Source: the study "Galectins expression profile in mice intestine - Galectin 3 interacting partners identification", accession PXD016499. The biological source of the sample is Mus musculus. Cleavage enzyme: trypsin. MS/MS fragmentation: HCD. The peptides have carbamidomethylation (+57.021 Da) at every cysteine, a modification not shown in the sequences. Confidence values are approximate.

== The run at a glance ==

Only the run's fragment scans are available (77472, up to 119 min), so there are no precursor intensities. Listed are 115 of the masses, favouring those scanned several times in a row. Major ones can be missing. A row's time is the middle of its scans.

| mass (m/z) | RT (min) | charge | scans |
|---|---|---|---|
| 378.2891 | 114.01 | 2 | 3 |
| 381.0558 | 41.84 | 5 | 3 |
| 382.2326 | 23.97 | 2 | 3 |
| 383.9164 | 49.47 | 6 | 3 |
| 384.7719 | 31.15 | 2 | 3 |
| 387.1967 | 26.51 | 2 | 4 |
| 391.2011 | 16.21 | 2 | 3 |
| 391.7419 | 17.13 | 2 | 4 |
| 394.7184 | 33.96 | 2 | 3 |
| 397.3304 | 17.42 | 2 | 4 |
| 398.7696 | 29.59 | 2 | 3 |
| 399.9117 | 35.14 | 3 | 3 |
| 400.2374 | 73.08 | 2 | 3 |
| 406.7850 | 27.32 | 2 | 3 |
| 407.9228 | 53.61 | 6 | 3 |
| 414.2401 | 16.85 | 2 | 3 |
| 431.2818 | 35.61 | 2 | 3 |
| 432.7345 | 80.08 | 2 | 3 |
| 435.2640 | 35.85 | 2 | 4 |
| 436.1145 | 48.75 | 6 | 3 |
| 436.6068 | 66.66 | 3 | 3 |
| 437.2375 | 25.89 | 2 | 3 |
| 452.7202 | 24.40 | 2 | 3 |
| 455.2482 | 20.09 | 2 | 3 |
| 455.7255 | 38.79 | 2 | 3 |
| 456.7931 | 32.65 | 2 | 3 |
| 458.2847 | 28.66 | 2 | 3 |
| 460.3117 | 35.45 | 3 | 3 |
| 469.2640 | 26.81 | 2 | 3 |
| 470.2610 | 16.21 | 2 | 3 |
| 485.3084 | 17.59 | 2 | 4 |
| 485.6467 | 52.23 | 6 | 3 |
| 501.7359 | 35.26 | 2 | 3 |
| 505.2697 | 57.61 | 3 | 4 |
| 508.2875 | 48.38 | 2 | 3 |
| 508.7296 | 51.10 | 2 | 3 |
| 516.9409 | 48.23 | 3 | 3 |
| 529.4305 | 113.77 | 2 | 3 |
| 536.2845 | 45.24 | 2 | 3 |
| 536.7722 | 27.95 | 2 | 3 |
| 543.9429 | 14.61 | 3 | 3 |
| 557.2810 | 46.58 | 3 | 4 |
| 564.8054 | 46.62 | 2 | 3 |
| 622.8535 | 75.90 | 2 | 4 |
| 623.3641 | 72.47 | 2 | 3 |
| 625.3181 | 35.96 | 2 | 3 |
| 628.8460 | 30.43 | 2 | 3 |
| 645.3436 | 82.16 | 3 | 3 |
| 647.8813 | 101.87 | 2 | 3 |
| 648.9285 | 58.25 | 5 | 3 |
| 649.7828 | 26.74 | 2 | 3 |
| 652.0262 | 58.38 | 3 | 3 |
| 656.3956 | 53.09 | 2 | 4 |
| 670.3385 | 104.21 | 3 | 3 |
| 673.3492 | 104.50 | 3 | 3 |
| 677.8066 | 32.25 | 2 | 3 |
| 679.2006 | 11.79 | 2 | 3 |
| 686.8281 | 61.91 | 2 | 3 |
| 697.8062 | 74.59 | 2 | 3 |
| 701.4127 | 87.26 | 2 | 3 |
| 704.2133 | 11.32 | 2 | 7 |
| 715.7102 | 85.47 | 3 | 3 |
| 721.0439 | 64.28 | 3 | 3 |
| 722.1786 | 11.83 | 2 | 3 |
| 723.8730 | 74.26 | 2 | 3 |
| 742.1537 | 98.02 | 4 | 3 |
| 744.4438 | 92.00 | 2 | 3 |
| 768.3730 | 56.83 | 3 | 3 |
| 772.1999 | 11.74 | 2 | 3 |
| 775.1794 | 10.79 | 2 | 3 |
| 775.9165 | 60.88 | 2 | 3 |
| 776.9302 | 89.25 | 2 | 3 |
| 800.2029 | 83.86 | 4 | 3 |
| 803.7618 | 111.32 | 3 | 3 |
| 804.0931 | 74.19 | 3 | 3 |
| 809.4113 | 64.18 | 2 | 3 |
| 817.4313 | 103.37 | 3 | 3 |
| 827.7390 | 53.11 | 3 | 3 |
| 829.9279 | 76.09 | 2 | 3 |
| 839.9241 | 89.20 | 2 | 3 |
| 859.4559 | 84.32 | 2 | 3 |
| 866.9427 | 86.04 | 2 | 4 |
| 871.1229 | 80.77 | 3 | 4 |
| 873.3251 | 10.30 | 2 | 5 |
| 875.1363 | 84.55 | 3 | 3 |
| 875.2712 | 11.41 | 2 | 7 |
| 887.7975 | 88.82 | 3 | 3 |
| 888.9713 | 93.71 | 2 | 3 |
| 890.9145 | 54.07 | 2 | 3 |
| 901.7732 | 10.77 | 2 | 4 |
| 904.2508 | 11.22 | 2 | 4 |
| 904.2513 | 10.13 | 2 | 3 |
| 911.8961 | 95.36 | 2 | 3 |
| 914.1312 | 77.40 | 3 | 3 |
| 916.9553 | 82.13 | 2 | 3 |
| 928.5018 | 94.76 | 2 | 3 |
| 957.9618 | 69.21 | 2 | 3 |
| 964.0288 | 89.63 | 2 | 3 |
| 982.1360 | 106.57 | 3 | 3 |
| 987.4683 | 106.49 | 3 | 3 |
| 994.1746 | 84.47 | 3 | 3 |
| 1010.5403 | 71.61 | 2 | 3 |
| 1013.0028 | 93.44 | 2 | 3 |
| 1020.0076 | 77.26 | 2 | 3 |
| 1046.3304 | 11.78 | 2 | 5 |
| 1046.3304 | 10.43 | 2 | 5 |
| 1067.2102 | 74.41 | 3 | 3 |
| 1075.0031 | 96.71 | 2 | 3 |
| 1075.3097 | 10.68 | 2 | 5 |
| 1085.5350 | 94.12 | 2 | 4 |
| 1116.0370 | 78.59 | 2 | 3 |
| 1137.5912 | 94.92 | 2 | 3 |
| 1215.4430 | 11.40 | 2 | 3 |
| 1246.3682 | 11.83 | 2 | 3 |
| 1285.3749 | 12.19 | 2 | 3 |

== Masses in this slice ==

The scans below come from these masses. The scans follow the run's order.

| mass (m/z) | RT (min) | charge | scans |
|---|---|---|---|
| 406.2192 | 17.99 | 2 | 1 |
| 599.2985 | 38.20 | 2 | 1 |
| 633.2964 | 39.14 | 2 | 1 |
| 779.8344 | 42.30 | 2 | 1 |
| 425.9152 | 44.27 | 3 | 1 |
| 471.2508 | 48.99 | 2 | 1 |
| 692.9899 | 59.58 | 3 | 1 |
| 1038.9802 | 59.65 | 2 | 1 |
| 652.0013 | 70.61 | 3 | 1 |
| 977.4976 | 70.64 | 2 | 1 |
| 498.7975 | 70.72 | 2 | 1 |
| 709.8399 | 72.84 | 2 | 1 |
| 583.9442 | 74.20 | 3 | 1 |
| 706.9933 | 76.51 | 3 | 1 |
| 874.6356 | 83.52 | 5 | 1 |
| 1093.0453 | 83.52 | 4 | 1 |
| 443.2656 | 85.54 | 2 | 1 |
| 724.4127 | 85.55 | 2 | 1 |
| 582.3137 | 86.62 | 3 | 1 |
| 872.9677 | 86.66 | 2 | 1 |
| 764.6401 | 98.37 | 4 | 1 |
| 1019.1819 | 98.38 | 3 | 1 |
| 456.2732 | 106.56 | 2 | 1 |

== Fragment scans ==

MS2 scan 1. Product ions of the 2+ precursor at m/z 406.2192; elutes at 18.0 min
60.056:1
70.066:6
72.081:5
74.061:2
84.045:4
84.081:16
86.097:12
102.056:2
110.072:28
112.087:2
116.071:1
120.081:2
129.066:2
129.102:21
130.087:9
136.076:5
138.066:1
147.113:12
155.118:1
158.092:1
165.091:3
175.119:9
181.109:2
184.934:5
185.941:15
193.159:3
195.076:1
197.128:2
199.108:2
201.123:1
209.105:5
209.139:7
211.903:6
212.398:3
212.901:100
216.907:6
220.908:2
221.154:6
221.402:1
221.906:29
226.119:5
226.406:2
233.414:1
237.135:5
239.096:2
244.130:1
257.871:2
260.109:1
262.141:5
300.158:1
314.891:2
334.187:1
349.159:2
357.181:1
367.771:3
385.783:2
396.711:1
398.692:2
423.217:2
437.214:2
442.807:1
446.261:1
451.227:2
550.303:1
Peptide: HVEAIDK (confidence 0.99)
Identified fragments:
72.081	imm V
84.045	imm E-18
84.081	imm K-17
86.097	imm L/I
102.056	imm E
110.072	imm H
129.102	y1-18
130.087	y1-17
147.113	y1
209.139	a2
237.135	b2
244.130	y2-18
262.141	y2
300.158	internal VEA
437.214	b4
446.261	y4
550.303	b5

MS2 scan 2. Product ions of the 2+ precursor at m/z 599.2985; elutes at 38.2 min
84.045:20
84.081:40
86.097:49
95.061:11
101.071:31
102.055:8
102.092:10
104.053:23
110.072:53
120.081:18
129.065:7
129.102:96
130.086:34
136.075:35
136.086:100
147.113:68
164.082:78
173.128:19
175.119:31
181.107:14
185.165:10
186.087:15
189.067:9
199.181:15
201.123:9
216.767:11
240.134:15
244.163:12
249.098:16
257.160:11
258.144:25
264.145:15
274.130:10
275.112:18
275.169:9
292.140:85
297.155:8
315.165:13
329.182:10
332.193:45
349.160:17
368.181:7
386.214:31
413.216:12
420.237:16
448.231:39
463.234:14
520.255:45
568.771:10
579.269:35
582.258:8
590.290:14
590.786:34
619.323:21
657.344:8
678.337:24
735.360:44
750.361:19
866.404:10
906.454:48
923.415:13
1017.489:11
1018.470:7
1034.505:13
Peptide: no reliable match

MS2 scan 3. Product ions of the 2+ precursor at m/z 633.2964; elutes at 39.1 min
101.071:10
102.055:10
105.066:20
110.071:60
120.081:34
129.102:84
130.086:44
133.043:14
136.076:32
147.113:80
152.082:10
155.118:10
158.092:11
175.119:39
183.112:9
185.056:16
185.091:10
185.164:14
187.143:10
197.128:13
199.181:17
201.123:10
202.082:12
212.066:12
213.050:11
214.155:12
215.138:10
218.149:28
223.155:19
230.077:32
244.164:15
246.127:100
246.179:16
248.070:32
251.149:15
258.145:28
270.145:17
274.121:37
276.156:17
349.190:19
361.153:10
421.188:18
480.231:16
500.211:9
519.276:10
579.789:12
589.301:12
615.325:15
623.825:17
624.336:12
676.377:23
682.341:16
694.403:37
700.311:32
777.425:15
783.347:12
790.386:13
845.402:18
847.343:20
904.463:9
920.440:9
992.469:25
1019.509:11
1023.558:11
Peptide: CLFYYKDEK (confidence 0.99)
Identified fragments:
102.055	imm E
120.081	imm F
129.102	y1-18
130.086	y1-17
133.043	a1
136.076	imm Y
147.113	y1
246.127	a2
258.145	y2-18
274.121	b2
276.156	y2
421.188	b3
519.276	y4
682.341	y5
845.402	y6
992.469	y7

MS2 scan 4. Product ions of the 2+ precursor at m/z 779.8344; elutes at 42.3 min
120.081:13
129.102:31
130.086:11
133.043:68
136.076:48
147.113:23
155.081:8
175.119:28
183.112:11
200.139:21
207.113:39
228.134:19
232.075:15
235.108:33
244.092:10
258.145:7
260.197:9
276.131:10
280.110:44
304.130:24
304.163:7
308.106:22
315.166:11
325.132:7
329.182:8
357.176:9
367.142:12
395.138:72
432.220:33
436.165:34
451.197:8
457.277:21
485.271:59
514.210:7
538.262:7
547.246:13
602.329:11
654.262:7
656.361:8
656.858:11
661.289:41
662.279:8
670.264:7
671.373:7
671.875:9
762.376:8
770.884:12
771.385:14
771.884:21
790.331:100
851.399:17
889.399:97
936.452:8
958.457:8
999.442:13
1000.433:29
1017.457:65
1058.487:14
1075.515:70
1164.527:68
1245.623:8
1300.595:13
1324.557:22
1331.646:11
Peptide: YACFQVENDQER (confidence 0.99)
Identified fragments:
120.081	imm F
133.043	imm C(cam)
136.076	imm Y
175.119	y1
200.139	internal QV-28
207.113	a2
228.134	internal QV
232.075	internal AC
235.108	b2
244.092	internal EN
280.110	internal CF-28
304.163	y2
308.106	internal CF
357.176	internal QVE
367.142	a3
395.138	b3
432.220	y3
436.165	internal CFQ
547.246	y4
654.262	y10-17(2+)
661.289	y5
670.264	b5
790.331	y6
889.399	y7
999.442	y8-18
1000.433	y8-17
1017.457	y8
1164.527	y9
1324.557	y10

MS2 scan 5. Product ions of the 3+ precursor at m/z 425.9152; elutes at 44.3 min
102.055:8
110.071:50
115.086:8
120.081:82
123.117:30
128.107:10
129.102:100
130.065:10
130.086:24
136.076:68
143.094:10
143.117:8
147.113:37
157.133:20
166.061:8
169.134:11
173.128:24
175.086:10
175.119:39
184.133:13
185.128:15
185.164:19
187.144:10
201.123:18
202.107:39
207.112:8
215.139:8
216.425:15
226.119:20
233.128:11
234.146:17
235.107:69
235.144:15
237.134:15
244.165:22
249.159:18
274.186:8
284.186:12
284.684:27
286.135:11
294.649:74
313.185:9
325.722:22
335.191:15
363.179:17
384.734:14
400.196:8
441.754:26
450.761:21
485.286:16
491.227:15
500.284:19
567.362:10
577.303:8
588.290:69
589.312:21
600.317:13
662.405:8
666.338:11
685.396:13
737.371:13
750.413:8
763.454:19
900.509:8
Peptide: LYVHTLTITSK (confidence 0.99)
Identified fragments:
110.071	imm H
129.102	y1-18
130.086	y1-17
136.076	imm Y
147.113	y1
234.146	y2
249.159	a2
335.191	y3
400.196	internal YVH
441.754	y8-18(2+)
450.761	y8(2+)
662.405	y6
763.454	y7
900.509	y8

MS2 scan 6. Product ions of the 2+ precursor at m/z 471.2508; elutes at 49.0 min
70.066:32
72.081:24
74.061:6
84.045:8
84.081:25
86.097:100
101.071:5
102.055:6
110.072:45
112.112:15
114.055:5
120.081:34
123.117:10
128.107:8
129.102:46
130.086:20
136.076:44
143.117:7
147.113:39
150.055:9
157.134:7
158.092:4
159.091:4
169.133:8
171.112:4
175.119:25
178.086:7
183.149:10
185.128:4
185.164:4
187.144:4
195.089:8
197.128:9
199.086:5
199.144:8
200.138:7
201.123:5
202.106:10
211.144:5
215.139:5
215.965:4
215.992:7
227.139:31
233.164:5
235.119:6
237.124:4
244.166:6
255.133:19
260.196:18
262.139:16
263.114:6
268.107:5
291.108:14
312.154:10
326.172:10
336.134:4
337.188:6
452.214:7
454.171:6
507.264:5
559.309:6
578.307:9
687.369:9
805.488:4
Peptide: (+26.02)-IDGASPLDK (confidence 0.85); else anything else (confidence 0.15)
Identified fragments:
70.066	imm P
84.081	imm K-17
86.097	imm L/I
112.112	a1
129.102	y1-18
130.086	y1-17
147.113	y1
227.139	a2
237.124	b2-18
255.133	b2
262.139	y2
312.154	b3
326.172	internal PLD
452.214	b5-18
559.309	y5
687.369	y7

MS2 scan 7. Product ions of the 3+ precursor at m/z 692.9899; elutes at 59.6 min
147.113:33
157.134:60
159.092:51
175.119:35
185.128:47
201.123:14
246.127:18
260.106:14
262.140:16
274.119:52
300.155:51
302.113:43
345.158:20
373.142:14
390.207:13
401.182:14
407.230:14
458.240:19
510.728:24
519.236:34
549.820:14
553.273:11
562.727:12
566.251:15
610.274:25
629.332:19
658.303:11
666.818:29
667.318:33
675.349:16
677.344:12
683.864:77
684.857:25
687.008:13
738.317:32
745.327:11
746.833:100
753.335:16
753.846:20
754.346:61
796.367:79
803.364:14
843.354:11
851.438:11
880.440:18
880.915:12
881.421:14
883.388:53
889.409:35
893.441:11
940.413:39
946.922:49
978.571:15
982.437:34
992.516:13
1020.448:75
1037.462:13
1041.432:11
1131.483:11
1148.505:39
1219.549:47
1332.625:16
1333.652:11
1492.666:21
Peptide: LADWVCLAQHESNYNTR (confidence 0.99)
Identified fragments:
157.134	a2
159.092	imm W
175.119	y1
185.128	b2
246.127	internal CL-28
260.106	internal VC
274.119	internal CL
300.155	b3
302.113	internal DW
345.158	internal CLA
390.207	y3
401.182	internal DWV
510.728	y8(2+)
553.273	y4
610.274	y10(2+)
658.303	y11-17(2+)
666.818	y11(2+)
667.318	y5
738.317	y12-17(2+)
745.327	b6
746.833	y12(2+)
753.846	b13-18(2+)
754.346	y6
796.367	y13(2+)
883.388	y7
889.409	y14(2+)
946.922	y15(2+)
982.437	y16(2+)
1020.448	y8
1131.483	y9-17
1148.505	y9
1219.549	y10
1332.625	y11
1492.666	y12

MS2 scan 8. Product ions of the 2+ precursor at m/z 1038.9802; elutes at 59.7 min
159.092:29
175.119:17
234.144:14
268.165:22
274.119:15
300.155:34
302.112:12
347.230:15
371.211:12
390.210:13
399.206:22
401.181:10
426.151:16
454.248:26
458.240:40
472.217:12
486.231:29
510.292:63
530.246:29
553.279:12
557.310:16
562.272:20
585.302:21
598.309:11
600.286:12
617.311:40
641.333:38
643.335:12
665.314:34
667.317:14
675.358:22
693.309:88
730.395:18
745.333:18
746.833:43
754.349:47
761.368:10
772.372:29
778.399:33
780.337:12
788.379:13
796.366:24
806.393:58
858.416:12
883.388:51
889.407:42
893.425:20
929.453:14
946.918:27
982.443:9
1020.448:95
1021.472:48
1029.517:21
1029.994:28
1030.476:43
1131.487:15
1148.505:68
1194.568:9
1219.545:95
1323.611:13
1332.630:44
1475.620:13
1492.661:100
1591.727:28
The same neutral mass as scan 7, in a different charge state and at about the same time. Shared peaks include that scan's y10, y11, y12, y12(2+), y13(2+), y14(2+), y15(2+) and y16(2+).
Peptide: LADWVCLAQHESNYNTR (confidence 0.99)
Identified fragments:
159.092	imm W
175.119	y1
274.119	internal CL
300.155	b3
302.112	internal DW
390.210	y3
401.181	internal DWV
458.240	a4
472.217	internal ADWV
486.231	b4
557.310	a5
585.302	b5
667.317	y5
745.333	b6
746.833	y12(2+)
754.349	y6
796.366	y13(2+)
858.416	b7
883.388	y7
889.407	y14(2+)
929.453	b8
946.918	y15(2+)
982.443	y16(2+)
1020.448	y8
1030.476	precursor-17(2+)
1131.487	y9-17
1148.505	y9
1194.568	b10
1219.545	y10
1323.611	b11
1332.630	y11
1475.620	y12-17
1492.661	y12
1591.727	y13

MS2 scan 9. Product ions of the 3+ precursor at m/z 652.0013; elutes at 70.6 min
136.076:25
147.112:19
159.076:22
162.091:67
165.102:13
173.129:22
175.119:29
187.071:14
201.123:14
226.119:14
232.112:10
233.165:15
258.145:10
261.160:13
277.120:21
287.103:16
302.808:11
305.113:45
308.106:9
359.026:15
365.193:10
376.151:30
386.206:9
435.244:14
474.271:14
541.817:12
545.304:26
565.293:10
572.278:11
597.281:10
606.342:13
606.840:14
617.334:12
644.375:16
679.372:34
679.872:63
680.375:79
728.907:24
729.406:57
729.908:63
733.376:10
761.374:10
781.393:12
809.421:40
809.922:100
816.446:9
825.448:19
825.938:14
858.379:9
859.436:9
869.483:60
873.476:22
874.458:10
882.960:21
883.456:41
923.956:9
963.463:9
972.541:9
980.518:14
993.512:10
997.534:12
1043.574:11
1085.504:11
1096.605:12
Peptide: (+42.01)-FDALTMHVQPQVAAQQK (confidence 0.75); else anything else (confidence 0.25)
Identified fragments:
147.112	y1
162.091	a1
258.145	y2-17
277.120	a2
287.103	b2-18
305.113	b2
365.193	internal HVQ
376.151	b3
386.206	y3-17
435.244	y8(2+)
474.271	y4
545.304	y5
572.278	b5-18
617.334	y11(2+)
644.375	y6
733.376	y13(2+)
816.446	y15-18(2+)
825.448	y15(2+)
858.379	b7
869.483	y8
874.458	y16-17(2+)
882.960	y16(2+)
883.456	y16(2+) 13C
980.518	y9-17
997.534	y9
1085.504	b9
1096.605	y10

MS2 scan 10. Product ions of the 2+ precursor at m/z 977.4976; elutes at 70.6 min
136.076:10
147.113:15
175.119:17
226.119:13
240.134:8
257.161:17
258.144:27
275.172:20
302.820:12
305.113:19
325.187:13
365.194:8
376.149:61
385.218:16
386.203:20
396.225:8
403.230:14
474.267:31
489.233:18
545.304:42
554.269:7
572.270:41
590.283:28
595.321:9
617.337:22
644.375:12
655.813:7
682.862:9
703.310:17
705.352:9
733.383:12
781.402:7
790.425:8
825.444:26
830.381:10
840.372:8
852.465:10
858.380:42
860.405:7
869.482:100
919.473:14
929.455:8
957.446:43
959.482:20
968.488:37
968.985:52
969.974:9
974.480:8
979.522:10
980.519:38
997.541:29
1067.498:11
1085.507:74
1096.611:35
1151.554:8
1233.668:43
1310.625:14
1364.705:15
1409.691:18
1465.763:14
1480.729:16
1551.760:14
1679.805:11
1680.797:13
Peptide: (+42.01)-FDALTMHVQPQVAAQQK (confidence 0.75); else anything else (confidence 0.25)
Identified fragments:
147.113	y1
226.119	internal QP
257.161	y2-18
258.144	y2-17
275.172	y2
305.113	b2
325.187	internal VQP
365.194	internal HVQ
376.149	b3
385.218	y3-18
386.203	y3-17
396.225	internal PQVA
403.230	y3
474.267	y4
489.233	b4
545.304	y5
572.270	b5-18
590.283	b5
595.321	internal PQVAAQ
617.337	y11(2+)
644.375	y6
655.813	b11(2+)
682.862	y12(2+)
703.310	b6-18
705.352	b12(2+)
733.383	y13(2+)
825.444	y15(2+)
830.381	a7
840.372	b7-18
852.465	y8-17
858.380	b7
869.482	y8
929.455	a8
957.446	b8
968.488	precursor-18(2+)
968.985	precursor-17(2+)
980.519	y9-17
997.541	y9
1067.498	b9-18
1085.507	b9
1096.611	y10
1233.668	y11
1310.625	b11
1364.705	y12
1409.691	b12
1465.763	y13
1480.729	b13
1551.760	b14
1679.805	b15
1680.797	b15 13C

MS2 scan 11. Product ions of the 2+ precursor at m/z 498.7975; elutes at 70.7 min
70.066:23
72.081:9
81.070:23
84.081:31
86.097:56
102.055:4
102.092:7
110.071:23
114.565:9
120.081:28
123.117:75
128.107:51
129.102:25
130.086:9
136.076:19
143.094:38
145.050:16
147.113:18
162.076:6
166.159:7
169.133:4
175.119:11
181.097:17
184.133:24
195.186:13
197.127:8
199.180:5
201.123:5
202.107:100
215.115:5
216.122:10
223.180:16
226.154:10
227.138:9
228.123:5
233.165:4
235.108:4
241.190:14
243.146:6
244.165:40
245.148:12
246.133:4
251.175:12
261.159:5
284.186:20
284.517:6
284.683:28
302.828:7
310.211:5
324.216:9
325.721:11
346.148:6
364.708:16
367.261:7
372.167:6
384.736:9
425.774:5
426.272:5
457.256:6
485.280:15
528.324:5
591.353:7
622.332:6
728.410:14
Peptide: (+42.01)-LLHSFLPK (confidence 0.75); else anything else (confidence 0.25)
Identified fragments:
70.066	imm P
84.081	imm K-17
86.097	imm L/I
110.071	imm H
120.081	imm F
128.107	a1
129.102	y1-18
130.086	y1-17
147.113	y1
226.154	y2-18
227.138	y2-17
241.190	a2
244.165	y2
251.175	b2-18
364.708	y6(2+)
372.167	internal HSF
591.353	y5
622.332	b5-18
728.410	y6

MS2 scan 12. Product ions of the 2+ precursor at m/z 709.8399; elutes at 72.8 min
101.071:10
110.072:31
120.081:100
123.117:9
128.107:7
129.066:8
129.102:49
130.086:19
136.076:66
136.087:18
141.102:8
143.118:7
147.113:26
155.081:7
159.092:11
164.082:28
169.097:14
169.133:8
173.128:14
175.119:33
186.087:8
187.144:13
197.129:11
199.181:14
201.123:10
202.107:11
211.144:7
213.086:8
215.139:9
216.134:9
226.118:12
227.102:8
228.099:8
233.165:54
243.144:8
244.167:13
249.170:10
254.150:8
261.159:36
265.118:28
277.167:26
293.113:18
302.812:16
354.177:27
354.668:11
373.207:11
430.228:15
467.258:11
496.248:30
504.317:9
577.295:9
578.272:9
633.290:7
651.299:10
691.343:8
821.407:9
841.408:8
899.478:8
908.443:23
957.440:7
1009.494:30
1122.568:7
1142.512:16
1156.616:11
Peptide: (+26.02)-HLWDYTFGPEK (confidence 0.85); else anything else (confidence 0.15)
Identified fragments:
110.072	imm H
120.081	imm F
129.102	y1-18
130.086	y1-17
136.076	imm Y
136.087	a1
147.113	y1
159.092	imm W
164.082	b1
249.170	a2
277.167	b2
373.207	y3
430.228	y4
577.295	y5
578.272	b4
841.408	y7
1142.512	y9

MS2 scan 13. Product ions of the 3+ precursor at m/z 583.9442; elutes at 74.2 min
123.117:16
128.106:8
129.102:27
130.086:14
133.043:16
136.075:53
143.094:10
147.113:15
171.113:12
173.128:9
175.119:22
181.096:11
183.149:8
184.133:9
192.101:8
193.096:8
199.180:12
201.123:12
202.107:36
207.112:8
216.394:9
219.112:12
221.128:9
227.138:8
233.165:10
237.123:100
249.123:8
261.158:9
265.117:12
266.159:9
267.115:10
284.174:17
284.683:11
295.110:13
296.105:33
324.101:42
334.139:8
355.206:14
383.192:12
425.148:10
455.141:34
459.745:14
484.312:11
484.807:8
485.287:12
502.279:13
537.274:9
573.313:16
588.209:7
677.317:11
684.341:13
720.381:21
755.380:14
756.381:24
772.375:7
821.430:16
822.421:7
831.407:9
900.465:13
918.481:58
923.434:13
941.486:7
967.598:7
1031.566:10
Peptide: TYCYMLPTFAFAHK (confidence 0.99)
Identified fragments:
129.102	y1-18
130.086	y1-17
133.043	imm C(cam)
136.075	imm Y
147.113	y1
237.123	a2
265.117	b2
266.159	y2-18
284.174	y2
355.206	y3
425.148	b3
455.141	internal CYM
459.745	y8(2+)
502.279	y4
573.313	y5
588.209	b4
720.381	y6
821.430	y7
900.465	y8-18
918.481	y8
1031.566	y9

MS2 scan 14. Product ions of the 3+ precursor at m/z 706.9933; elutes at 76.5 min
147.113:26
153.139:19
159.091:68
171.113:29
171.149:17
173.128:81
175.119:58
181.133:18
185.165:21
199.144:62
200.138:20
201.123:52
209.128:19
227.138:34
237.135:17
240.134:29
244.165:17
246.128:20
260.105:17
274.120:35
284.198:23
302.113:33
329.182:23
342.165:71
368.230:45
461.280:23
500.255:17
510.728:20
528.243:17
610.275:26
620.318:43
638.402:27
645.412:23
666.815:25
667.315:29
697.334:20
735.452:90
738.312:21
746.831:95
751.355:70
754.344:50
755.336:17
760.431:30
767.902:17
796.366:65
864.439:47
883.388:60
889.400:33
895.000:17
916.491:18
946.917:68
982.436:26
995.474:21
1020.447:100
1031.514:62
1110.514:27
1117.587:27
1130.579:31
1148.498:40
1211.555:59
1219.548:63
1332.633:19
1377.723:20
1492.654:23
Relative to scan 7, this peptide measures about 42.01 Da heavier. The peaks in common include scan 7's y11, y11(2+), y12, y12(2+), y13(2+), y14(2+), y15(2+) and y16(2+). Moved by the same mass: scan 7's b2 to 227.138, b3 to 342.165.
Peptide: (+42.01)-LADWVCLAQHESNYNTR (confidence 0.70); else anything else (confidence 0.30)
Identified fragments:
159.091	imm W
175.119	y1
199.144	a2
209.128	b2-18
227.138	b2
246.128	internal CL-28
260.105	internal VC
274.120	internal CL
302.113	internal DW
342.165	b3
510.728	y8(2+)
528.243	b4
610.275	y10(2+)
666.815	y11(2+)
667.315	y5
738.312	y12-17(2+)
746.831	y12(2+)
754.344	y6
796.366	y13(2+)
883.388	y7
889.400	y14(2+)
946.917	y15(2+)
982.436	y16(2+)
1020.447	y8
1148.498	y9
1219.548	y10
1332.633	y11
1492.654	y12

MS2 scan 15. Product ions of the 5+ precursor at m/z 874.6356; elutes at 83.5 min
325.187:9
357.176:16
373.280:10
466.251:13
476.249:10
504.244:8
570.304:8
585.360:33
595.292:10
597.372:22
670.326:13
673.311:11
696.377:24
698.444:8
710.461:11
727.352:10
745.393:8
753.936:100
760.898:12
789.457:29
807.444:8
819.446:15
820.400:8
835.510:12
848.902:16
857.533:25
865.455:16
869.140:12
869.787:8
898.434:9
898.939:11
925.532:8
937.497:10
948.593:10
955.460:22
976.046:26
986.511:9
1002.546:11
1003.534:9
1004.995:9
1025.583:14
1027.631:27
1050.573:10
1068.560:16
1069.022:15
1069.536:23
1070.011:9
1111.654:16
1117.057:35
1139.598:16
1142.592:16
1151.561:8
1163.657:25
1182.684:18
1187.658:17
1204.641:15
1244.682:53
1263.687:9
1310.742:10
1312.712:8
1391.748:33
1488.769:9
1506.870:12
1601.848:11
Peptide: RALQAYHLDPQCWGVNVQPYSGSPANFAVYTALVEPHGR (confidence 0.90)
Identified fragments:
466.251	y4
595.292	y5
670.326	b17(3+)
727.352	b12(2+)
807.444	y7
820.400	b13(2+)
848.902	b14(2+)
898.434	b15(2+)
898.939	b15(2+) 13C
955.460	b16(2+)
1004.995	b17(2+)
1068.560	b9
1069.022	b18(2+)
1117.057	y21(2+)
1142.592	y10
1312.712	y12
Probable second peptide in the scan: GLAPVQAYLHIPDIIK [z=2] - y3 373.280, y5 585.360, y6 698.444, b10 1050.573, y9 1111.654, b11 1163.657, y10 1182.684, y11 1310.742, y13 1506.870

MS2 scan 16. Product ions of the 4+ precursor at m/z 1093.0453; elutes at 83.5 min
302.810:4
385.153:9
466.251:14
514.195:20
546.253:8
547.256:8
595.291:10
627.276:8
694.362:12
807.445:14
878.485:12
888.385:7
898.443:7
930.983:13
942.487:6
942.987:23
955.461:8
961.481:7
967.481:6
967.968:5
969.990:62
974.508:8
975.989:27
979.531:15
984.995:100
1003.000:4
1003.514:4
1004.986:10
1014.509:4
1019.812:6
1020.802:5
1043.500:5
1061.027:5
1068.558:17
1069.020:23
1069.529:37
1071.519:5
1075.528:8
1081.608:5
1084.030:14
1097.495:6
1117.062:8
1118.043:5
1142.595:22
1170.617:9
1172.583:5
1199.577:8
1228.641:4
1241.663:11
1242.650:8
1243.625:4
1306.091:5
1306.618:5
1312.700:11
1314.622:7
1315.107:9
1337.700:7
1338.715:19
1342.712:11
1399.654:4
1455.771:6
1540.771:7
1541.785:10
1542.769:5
The same neutral mass as scan 15, at another charge and at about the same time. Shared peaks include that scan's b17(2+), b18(2+), y4, y5, y7, y10, y12 and y21(2+).
Peptide: RALQAYHLDPQCWGVNVQPYSGSPANFAVYTALVEPHGR (confidence 0.90)
Identified fragments:
466.251	y4
595.291	y5
694.362	y6
807.445	y7
878.485	y8
898.443	b15(2+)
955.461	b16(2+)
979.531	y9
1004.986	b17(2+)
1019.812	b27(3+)
1043.500	b28(3+)
1068.558	b9
1069.020	b18(2+)
1069.529	b18(2+) 13C
1117.062	y21(2+)
1142.595	y10
1172.583	y22-17(2+)
1241.663	y11
1312.700	y12
1314.622	b23(2+)

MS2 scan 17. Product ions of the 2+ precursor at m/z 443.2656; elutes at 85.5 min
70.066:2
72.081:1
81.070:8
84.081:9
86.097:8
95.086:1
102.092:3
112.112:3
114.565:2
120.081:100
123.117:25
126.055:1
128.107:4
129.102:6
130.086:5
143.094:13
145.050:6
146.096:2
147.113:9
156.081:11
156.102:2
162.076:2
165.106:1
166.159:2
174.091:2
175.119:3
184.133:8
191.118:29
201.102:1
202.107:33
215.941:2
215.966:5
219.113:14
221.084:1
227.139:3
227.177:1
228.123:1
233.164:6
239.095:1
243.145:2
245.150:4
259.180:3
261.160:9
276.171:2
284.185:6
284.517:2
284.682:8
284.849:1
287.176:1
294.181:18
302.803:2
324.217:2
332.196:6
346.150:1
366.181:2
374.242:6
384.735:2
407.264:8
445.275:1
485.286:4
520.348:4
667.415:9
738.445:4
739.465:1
Peptide: FAFLLFK (confidence 0.99)
Identified fragments:
84.081	imm K-17
86.097	imm L/I
120.081	imm F
129.102	y1-18
130.086	y1-17
147.113	y1
191.118	a2
201.102	b2-18
219.113	b2
227.177	internal LL
233.164	internal FL-28
261.160	internal FL
276.171	y2-18
294.181	y2
332.196	internal AFL
366.181	b3
374.242	internal FLL
407.264	y3
520.348	y4
667.415	y5
738.445	y6

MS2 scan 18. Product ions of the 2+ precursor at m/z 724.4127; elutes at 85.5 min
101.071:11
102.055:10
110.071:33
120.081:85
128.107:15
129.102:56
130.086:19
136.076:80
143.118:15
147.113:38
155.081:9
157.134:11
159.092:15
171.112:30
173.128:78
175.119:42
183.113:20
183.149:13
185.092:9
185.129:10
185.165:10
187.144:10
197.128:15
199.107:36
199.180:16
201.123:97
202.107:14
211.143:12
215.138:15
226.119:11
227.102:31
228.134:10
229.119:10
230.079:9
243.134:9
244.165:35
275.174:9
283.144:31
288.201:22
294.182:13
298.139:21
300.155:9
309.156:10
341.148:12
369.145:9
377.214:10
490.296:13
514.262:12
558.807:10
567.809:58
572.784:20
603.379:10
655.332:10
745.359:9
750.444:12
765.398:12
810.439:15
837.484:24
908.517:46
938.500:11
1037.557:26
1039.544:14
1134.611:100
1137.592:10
Peptide: SILPEASFLLTTR (confidence 0.99)
Identified fragments:
102.055	imm E
120.081	imm F
173.128	a2
175.119	y1
183.113	b2-18
183.149	internal LP-28
187.144	internal LT-28
197.128	internal LT-18
199.107	internal PE-28
201.123	b2
211.143	internal LP
215.138	internal LT
227.102	internal PE
298.139	internal PEA
377.214	y3
490.296	y4
558.807	y10-18(2+)
567.809	y10(2+)
603.379	y5
750.444	y6
837.484	y7
908.517	y8
1037.557	y9
1134.611	y10

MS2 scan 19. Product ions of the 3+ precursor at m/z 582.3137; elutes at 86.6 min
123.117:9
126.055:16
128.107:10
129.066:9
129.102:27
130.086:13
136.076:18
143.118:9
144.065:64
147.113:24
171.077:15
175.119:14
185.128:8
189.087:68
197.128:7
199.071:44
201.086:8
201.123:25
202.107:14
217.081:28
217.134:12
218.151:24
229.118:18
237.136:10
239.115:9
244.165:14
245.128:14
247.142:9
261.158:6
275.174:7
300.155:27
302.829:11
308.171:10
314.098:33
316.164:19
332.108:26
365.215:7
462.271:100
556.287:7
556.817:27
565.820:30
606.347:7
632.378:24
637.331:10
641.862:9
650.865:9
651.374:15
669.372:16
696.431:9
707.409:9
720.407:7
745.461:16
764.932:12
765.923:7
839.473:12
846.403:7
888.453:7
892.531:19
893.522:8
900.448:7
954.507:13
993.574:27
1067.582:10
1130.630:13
Peptide: DTDIAVHTFLGIPFAK (confidence 0.99)
Identified fragments:
129.102	y1-18
130.086	y1-17
147.113	y1
185.128	internal IA
189.087	a2
199.071	b2-18
201.123	y2-17
217.081	b2
217.134	internal PF-28
218.151	y2
229.118	internal DI
237.136	internal VH
239.115	internal HT
245.128	internal PF
261.158	internal FL
300.155	internal DIA
308.171	internal AVH
314.098	b3-18
316.164	internal PFA
332.108	b3
365.215	y3
462.271	y4
556.817	y10-18(2+)
565.820	y10(2+)
606.347	y11-18(2+)
632.378	y6
641.862	y12-18(2+)
650.865	y12(2+)
707.409	y13(2+)
745.461	y7
764.932	y14(2+)
892.531	y8
993.574	y9
1130.630	y10

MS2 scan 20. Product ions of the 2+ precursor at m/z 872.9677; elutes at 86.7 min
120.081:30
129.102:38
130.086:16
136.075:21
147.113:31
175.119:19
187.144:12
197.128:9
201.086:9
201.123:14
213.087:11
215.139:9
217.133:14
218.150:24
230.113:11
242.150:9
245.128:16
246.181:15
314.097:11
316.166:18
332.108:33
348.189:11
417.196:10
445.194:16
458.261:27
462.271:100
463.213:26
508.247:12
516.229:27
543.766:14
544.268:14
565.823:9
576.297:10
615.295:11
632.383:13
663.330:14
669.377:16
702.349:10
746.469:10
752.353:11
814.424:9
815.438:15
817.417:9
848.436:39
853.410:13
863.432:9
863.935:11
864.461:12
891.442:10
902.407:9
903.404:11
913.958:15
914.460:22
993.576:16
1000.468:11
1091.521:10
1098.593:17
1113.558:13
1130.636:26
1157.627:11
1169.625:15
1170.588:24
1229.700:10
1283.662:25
Same neutral mass as scan 19, at another charge and at about the same time. The peaks in common include that scan's b3, y1, y2, y4, y6, y9, y10 and y10(2+).
Peptide: DTDIAVHTFLGIPFAK (confidence 0.99)
Identified fragments:
120.081	imm F
129.102	y1-18
130.086	y1-17
147.113	y1
201.123	y2-17
217.133	internal PF-28
218.150	y2
245.128	internal PF
314.097	b3-18
316.166	internal PFA
332.108	b3
348.189	y3-17
417.196	a4
445.194	b4
462.271	y4
516.229	b5
565.823	y10(2+)
615.295	b6
632.383	y6
752.353	b7
853.410	b8
864.461	precursor-17(2+)
993.576	y9
1000.468	b9
1113.558	b10
1130.636	y10
1170.588	b11
1229.700	y11
1283.662	b12

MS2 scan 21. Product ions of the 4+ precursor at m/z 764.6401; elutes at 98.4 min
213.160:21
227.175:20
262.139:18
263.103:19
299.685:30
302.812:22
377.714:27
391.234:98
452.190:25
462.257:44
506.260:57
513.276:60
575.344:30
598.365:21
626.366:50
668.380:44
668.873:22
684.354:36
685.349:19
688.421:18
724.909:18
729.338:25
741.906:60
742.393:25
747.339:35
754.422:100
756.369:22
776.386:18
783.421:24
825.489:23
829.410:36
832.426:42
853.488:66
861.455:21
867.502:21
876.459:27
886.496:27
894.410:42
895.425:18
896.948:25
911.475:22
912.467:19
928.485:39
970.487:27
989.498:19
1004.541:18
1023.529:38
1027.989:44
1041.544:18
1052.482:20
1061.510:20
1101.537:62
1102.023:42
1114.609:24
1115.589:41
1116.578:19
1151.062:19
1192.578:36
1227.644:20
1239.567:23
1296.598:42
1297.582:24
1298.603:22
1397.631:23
Peptide: IRENIQVFDFELTEKDMEELLSLDK at M+1 (confidence 0.99)
Identified fragments:
262.139	y2
377.714	b6(2+)
462.257	y4
513.276	b4
575.344	y5
598.365	a5
626.366	b5
688.421	y6
754.422	b6
825.489	a7
832.426	y14(2+)
853.488	b7
896.948	y15(2+)
928.485	y8-18
970.487	y16(2+)
989.498	b16(2+)
1027.989	y17(2+)
1101.537	y18(2+)
1115.589	b9
1151.062	y19(2+)
1192.578	y10

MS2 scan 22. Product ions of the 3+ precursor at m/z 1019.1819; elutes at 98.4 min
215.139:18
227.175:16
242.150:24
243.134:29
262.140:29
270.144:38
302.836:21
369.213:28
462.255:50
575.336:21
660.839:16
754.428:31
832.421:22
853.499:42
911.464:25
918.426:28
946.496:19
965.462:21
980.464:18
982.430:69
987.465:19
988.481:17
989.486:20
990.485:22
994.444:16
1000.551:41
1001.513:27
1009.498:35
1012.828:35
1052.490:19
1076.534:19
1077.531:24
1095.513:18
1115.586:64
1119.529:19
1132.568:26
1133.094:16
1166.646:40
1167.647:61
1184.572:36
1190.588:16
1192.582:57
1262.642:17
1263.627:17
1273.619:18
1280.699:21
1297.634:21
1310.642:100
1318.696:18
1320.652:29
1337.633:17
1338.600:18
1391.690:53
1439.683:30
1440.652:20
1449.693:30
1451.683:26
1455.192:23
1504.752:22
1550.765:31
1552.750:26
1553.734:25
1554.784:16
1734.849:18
Peptide: IRENIQVFDFELTEKDMEELLSLDK at M+1 (confidence 0.99)
Identified fragments:
262.140	y2
462.255	y4
575.336	y5
660.839	y11(2+)
754.428	b6
832.421	y14(2+)
853.499	b7
946.496	y8
989.486	b16(2+)
1000.551	b8
1012.828	precursor-18(3+)
1077.531	y9
1115.586	b9
1119.529	b18(2+)
1192.582	y10
1262.642	b10
1320.652	y11
1391.690	b11
1449.693	y12
1504.752	b12
1550.765	y13
1734.849	b14

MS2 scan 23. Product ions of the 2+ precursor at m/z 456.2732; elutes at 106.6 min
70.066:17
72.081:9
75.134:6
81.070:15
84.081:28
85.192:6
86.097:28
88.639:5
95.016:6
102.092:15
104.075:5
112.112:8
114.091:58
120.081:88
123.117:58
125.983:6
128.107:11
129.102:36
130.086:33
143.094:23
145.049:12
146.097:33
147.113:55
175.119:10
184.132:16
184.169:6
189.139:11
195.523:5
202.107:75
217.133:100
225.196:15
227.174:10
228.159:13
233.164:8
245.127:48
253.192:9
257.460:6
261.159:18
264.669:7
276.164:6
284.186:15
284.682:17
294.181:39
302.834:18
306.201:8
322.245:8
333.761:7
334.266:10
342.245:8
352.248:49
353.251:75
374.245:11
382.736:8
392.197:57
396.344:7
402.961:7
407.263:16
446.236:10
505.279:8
Compared with scan 17, this peptide measures about 26.02 Da heavier. Shared peaks include that scan's y1, y2 and y3. Moved by the same mass: that scan's b2 to 245.127, b3 to 392.197.
Peptide: (+26.02)-FAFLLFK (confidence 0.90)
Identified fragments:
84.081	imm K-17
86.097	imm L/I
120.081	imm F
129.102	y1-18
130.086	y1-17
146.097	a1
147.113	y1
217.133	a2
245.127	b2
294.181	y2
374.245	internal FLL
392.197	b3
407.263	y3
505.279	b4

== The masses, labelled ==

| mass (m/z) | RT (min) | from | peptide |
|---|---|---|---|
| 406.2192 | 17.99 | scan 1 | HVEAIDK |
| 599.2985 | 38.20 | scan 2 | unassigned |
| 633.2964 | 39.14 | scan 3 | CLFYYKDEK |
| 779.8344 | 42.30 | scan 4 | YACFQVENDQER |
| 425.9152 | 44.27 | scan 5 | LYVHTLTITSK |
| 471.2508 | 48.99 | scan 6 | (+26.02)-IDGASPLDK |
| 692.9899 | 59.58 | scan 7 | LADWVCLAQHESNYNTR |
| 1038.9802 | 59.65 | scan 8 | LADWVCLAQHESNYNTR |
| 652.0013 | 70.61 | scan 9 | (+42.01)-FDALTMHVQPQVAAQQK (uncertain) |
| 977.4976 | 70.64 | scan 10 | (+42.01)-FDALTMHVQPQVAAQQK (uncertain) |
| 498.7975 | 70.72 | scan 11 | (+42.01)-LLHSFLPK (uncertain) |
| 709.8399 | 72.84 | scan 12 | (+26.02)-HLWDYTFGPEK |
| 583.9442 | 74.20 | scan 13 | TYCYMLPTFAFAHK |
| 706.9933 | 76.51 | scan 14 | (+42.01)-LADWVCLAQHESNYNTR (uncertain) |
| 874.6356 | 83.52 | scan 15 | RALQAYHLDPQCWGVNVQPYSGSPANFAVYTALVEPHGR |
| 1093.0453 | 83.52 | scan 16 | RALQAYHLDPQCWGVNVQPYSGSPANFAVYTALVEPHGR |
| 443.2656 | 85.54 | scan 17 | FAFLLFK |
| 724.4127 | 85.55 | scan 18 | SILPEASFLLTTR |
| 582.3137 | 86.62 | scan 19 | DTDIAVHTFLGIPFAK |
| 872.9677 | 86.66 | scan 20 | DTDIAVHTFLGIPFAK |
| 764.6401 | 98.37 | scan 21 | IRENIQVFDFELTEKDMEELLSLDK at M+1 |
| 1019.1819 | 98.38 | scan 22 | IRENIQVFDFELTEKDMEELLSLDK at M+1 |
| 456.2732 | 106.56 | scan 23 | (+26.02)-FAFLLFK |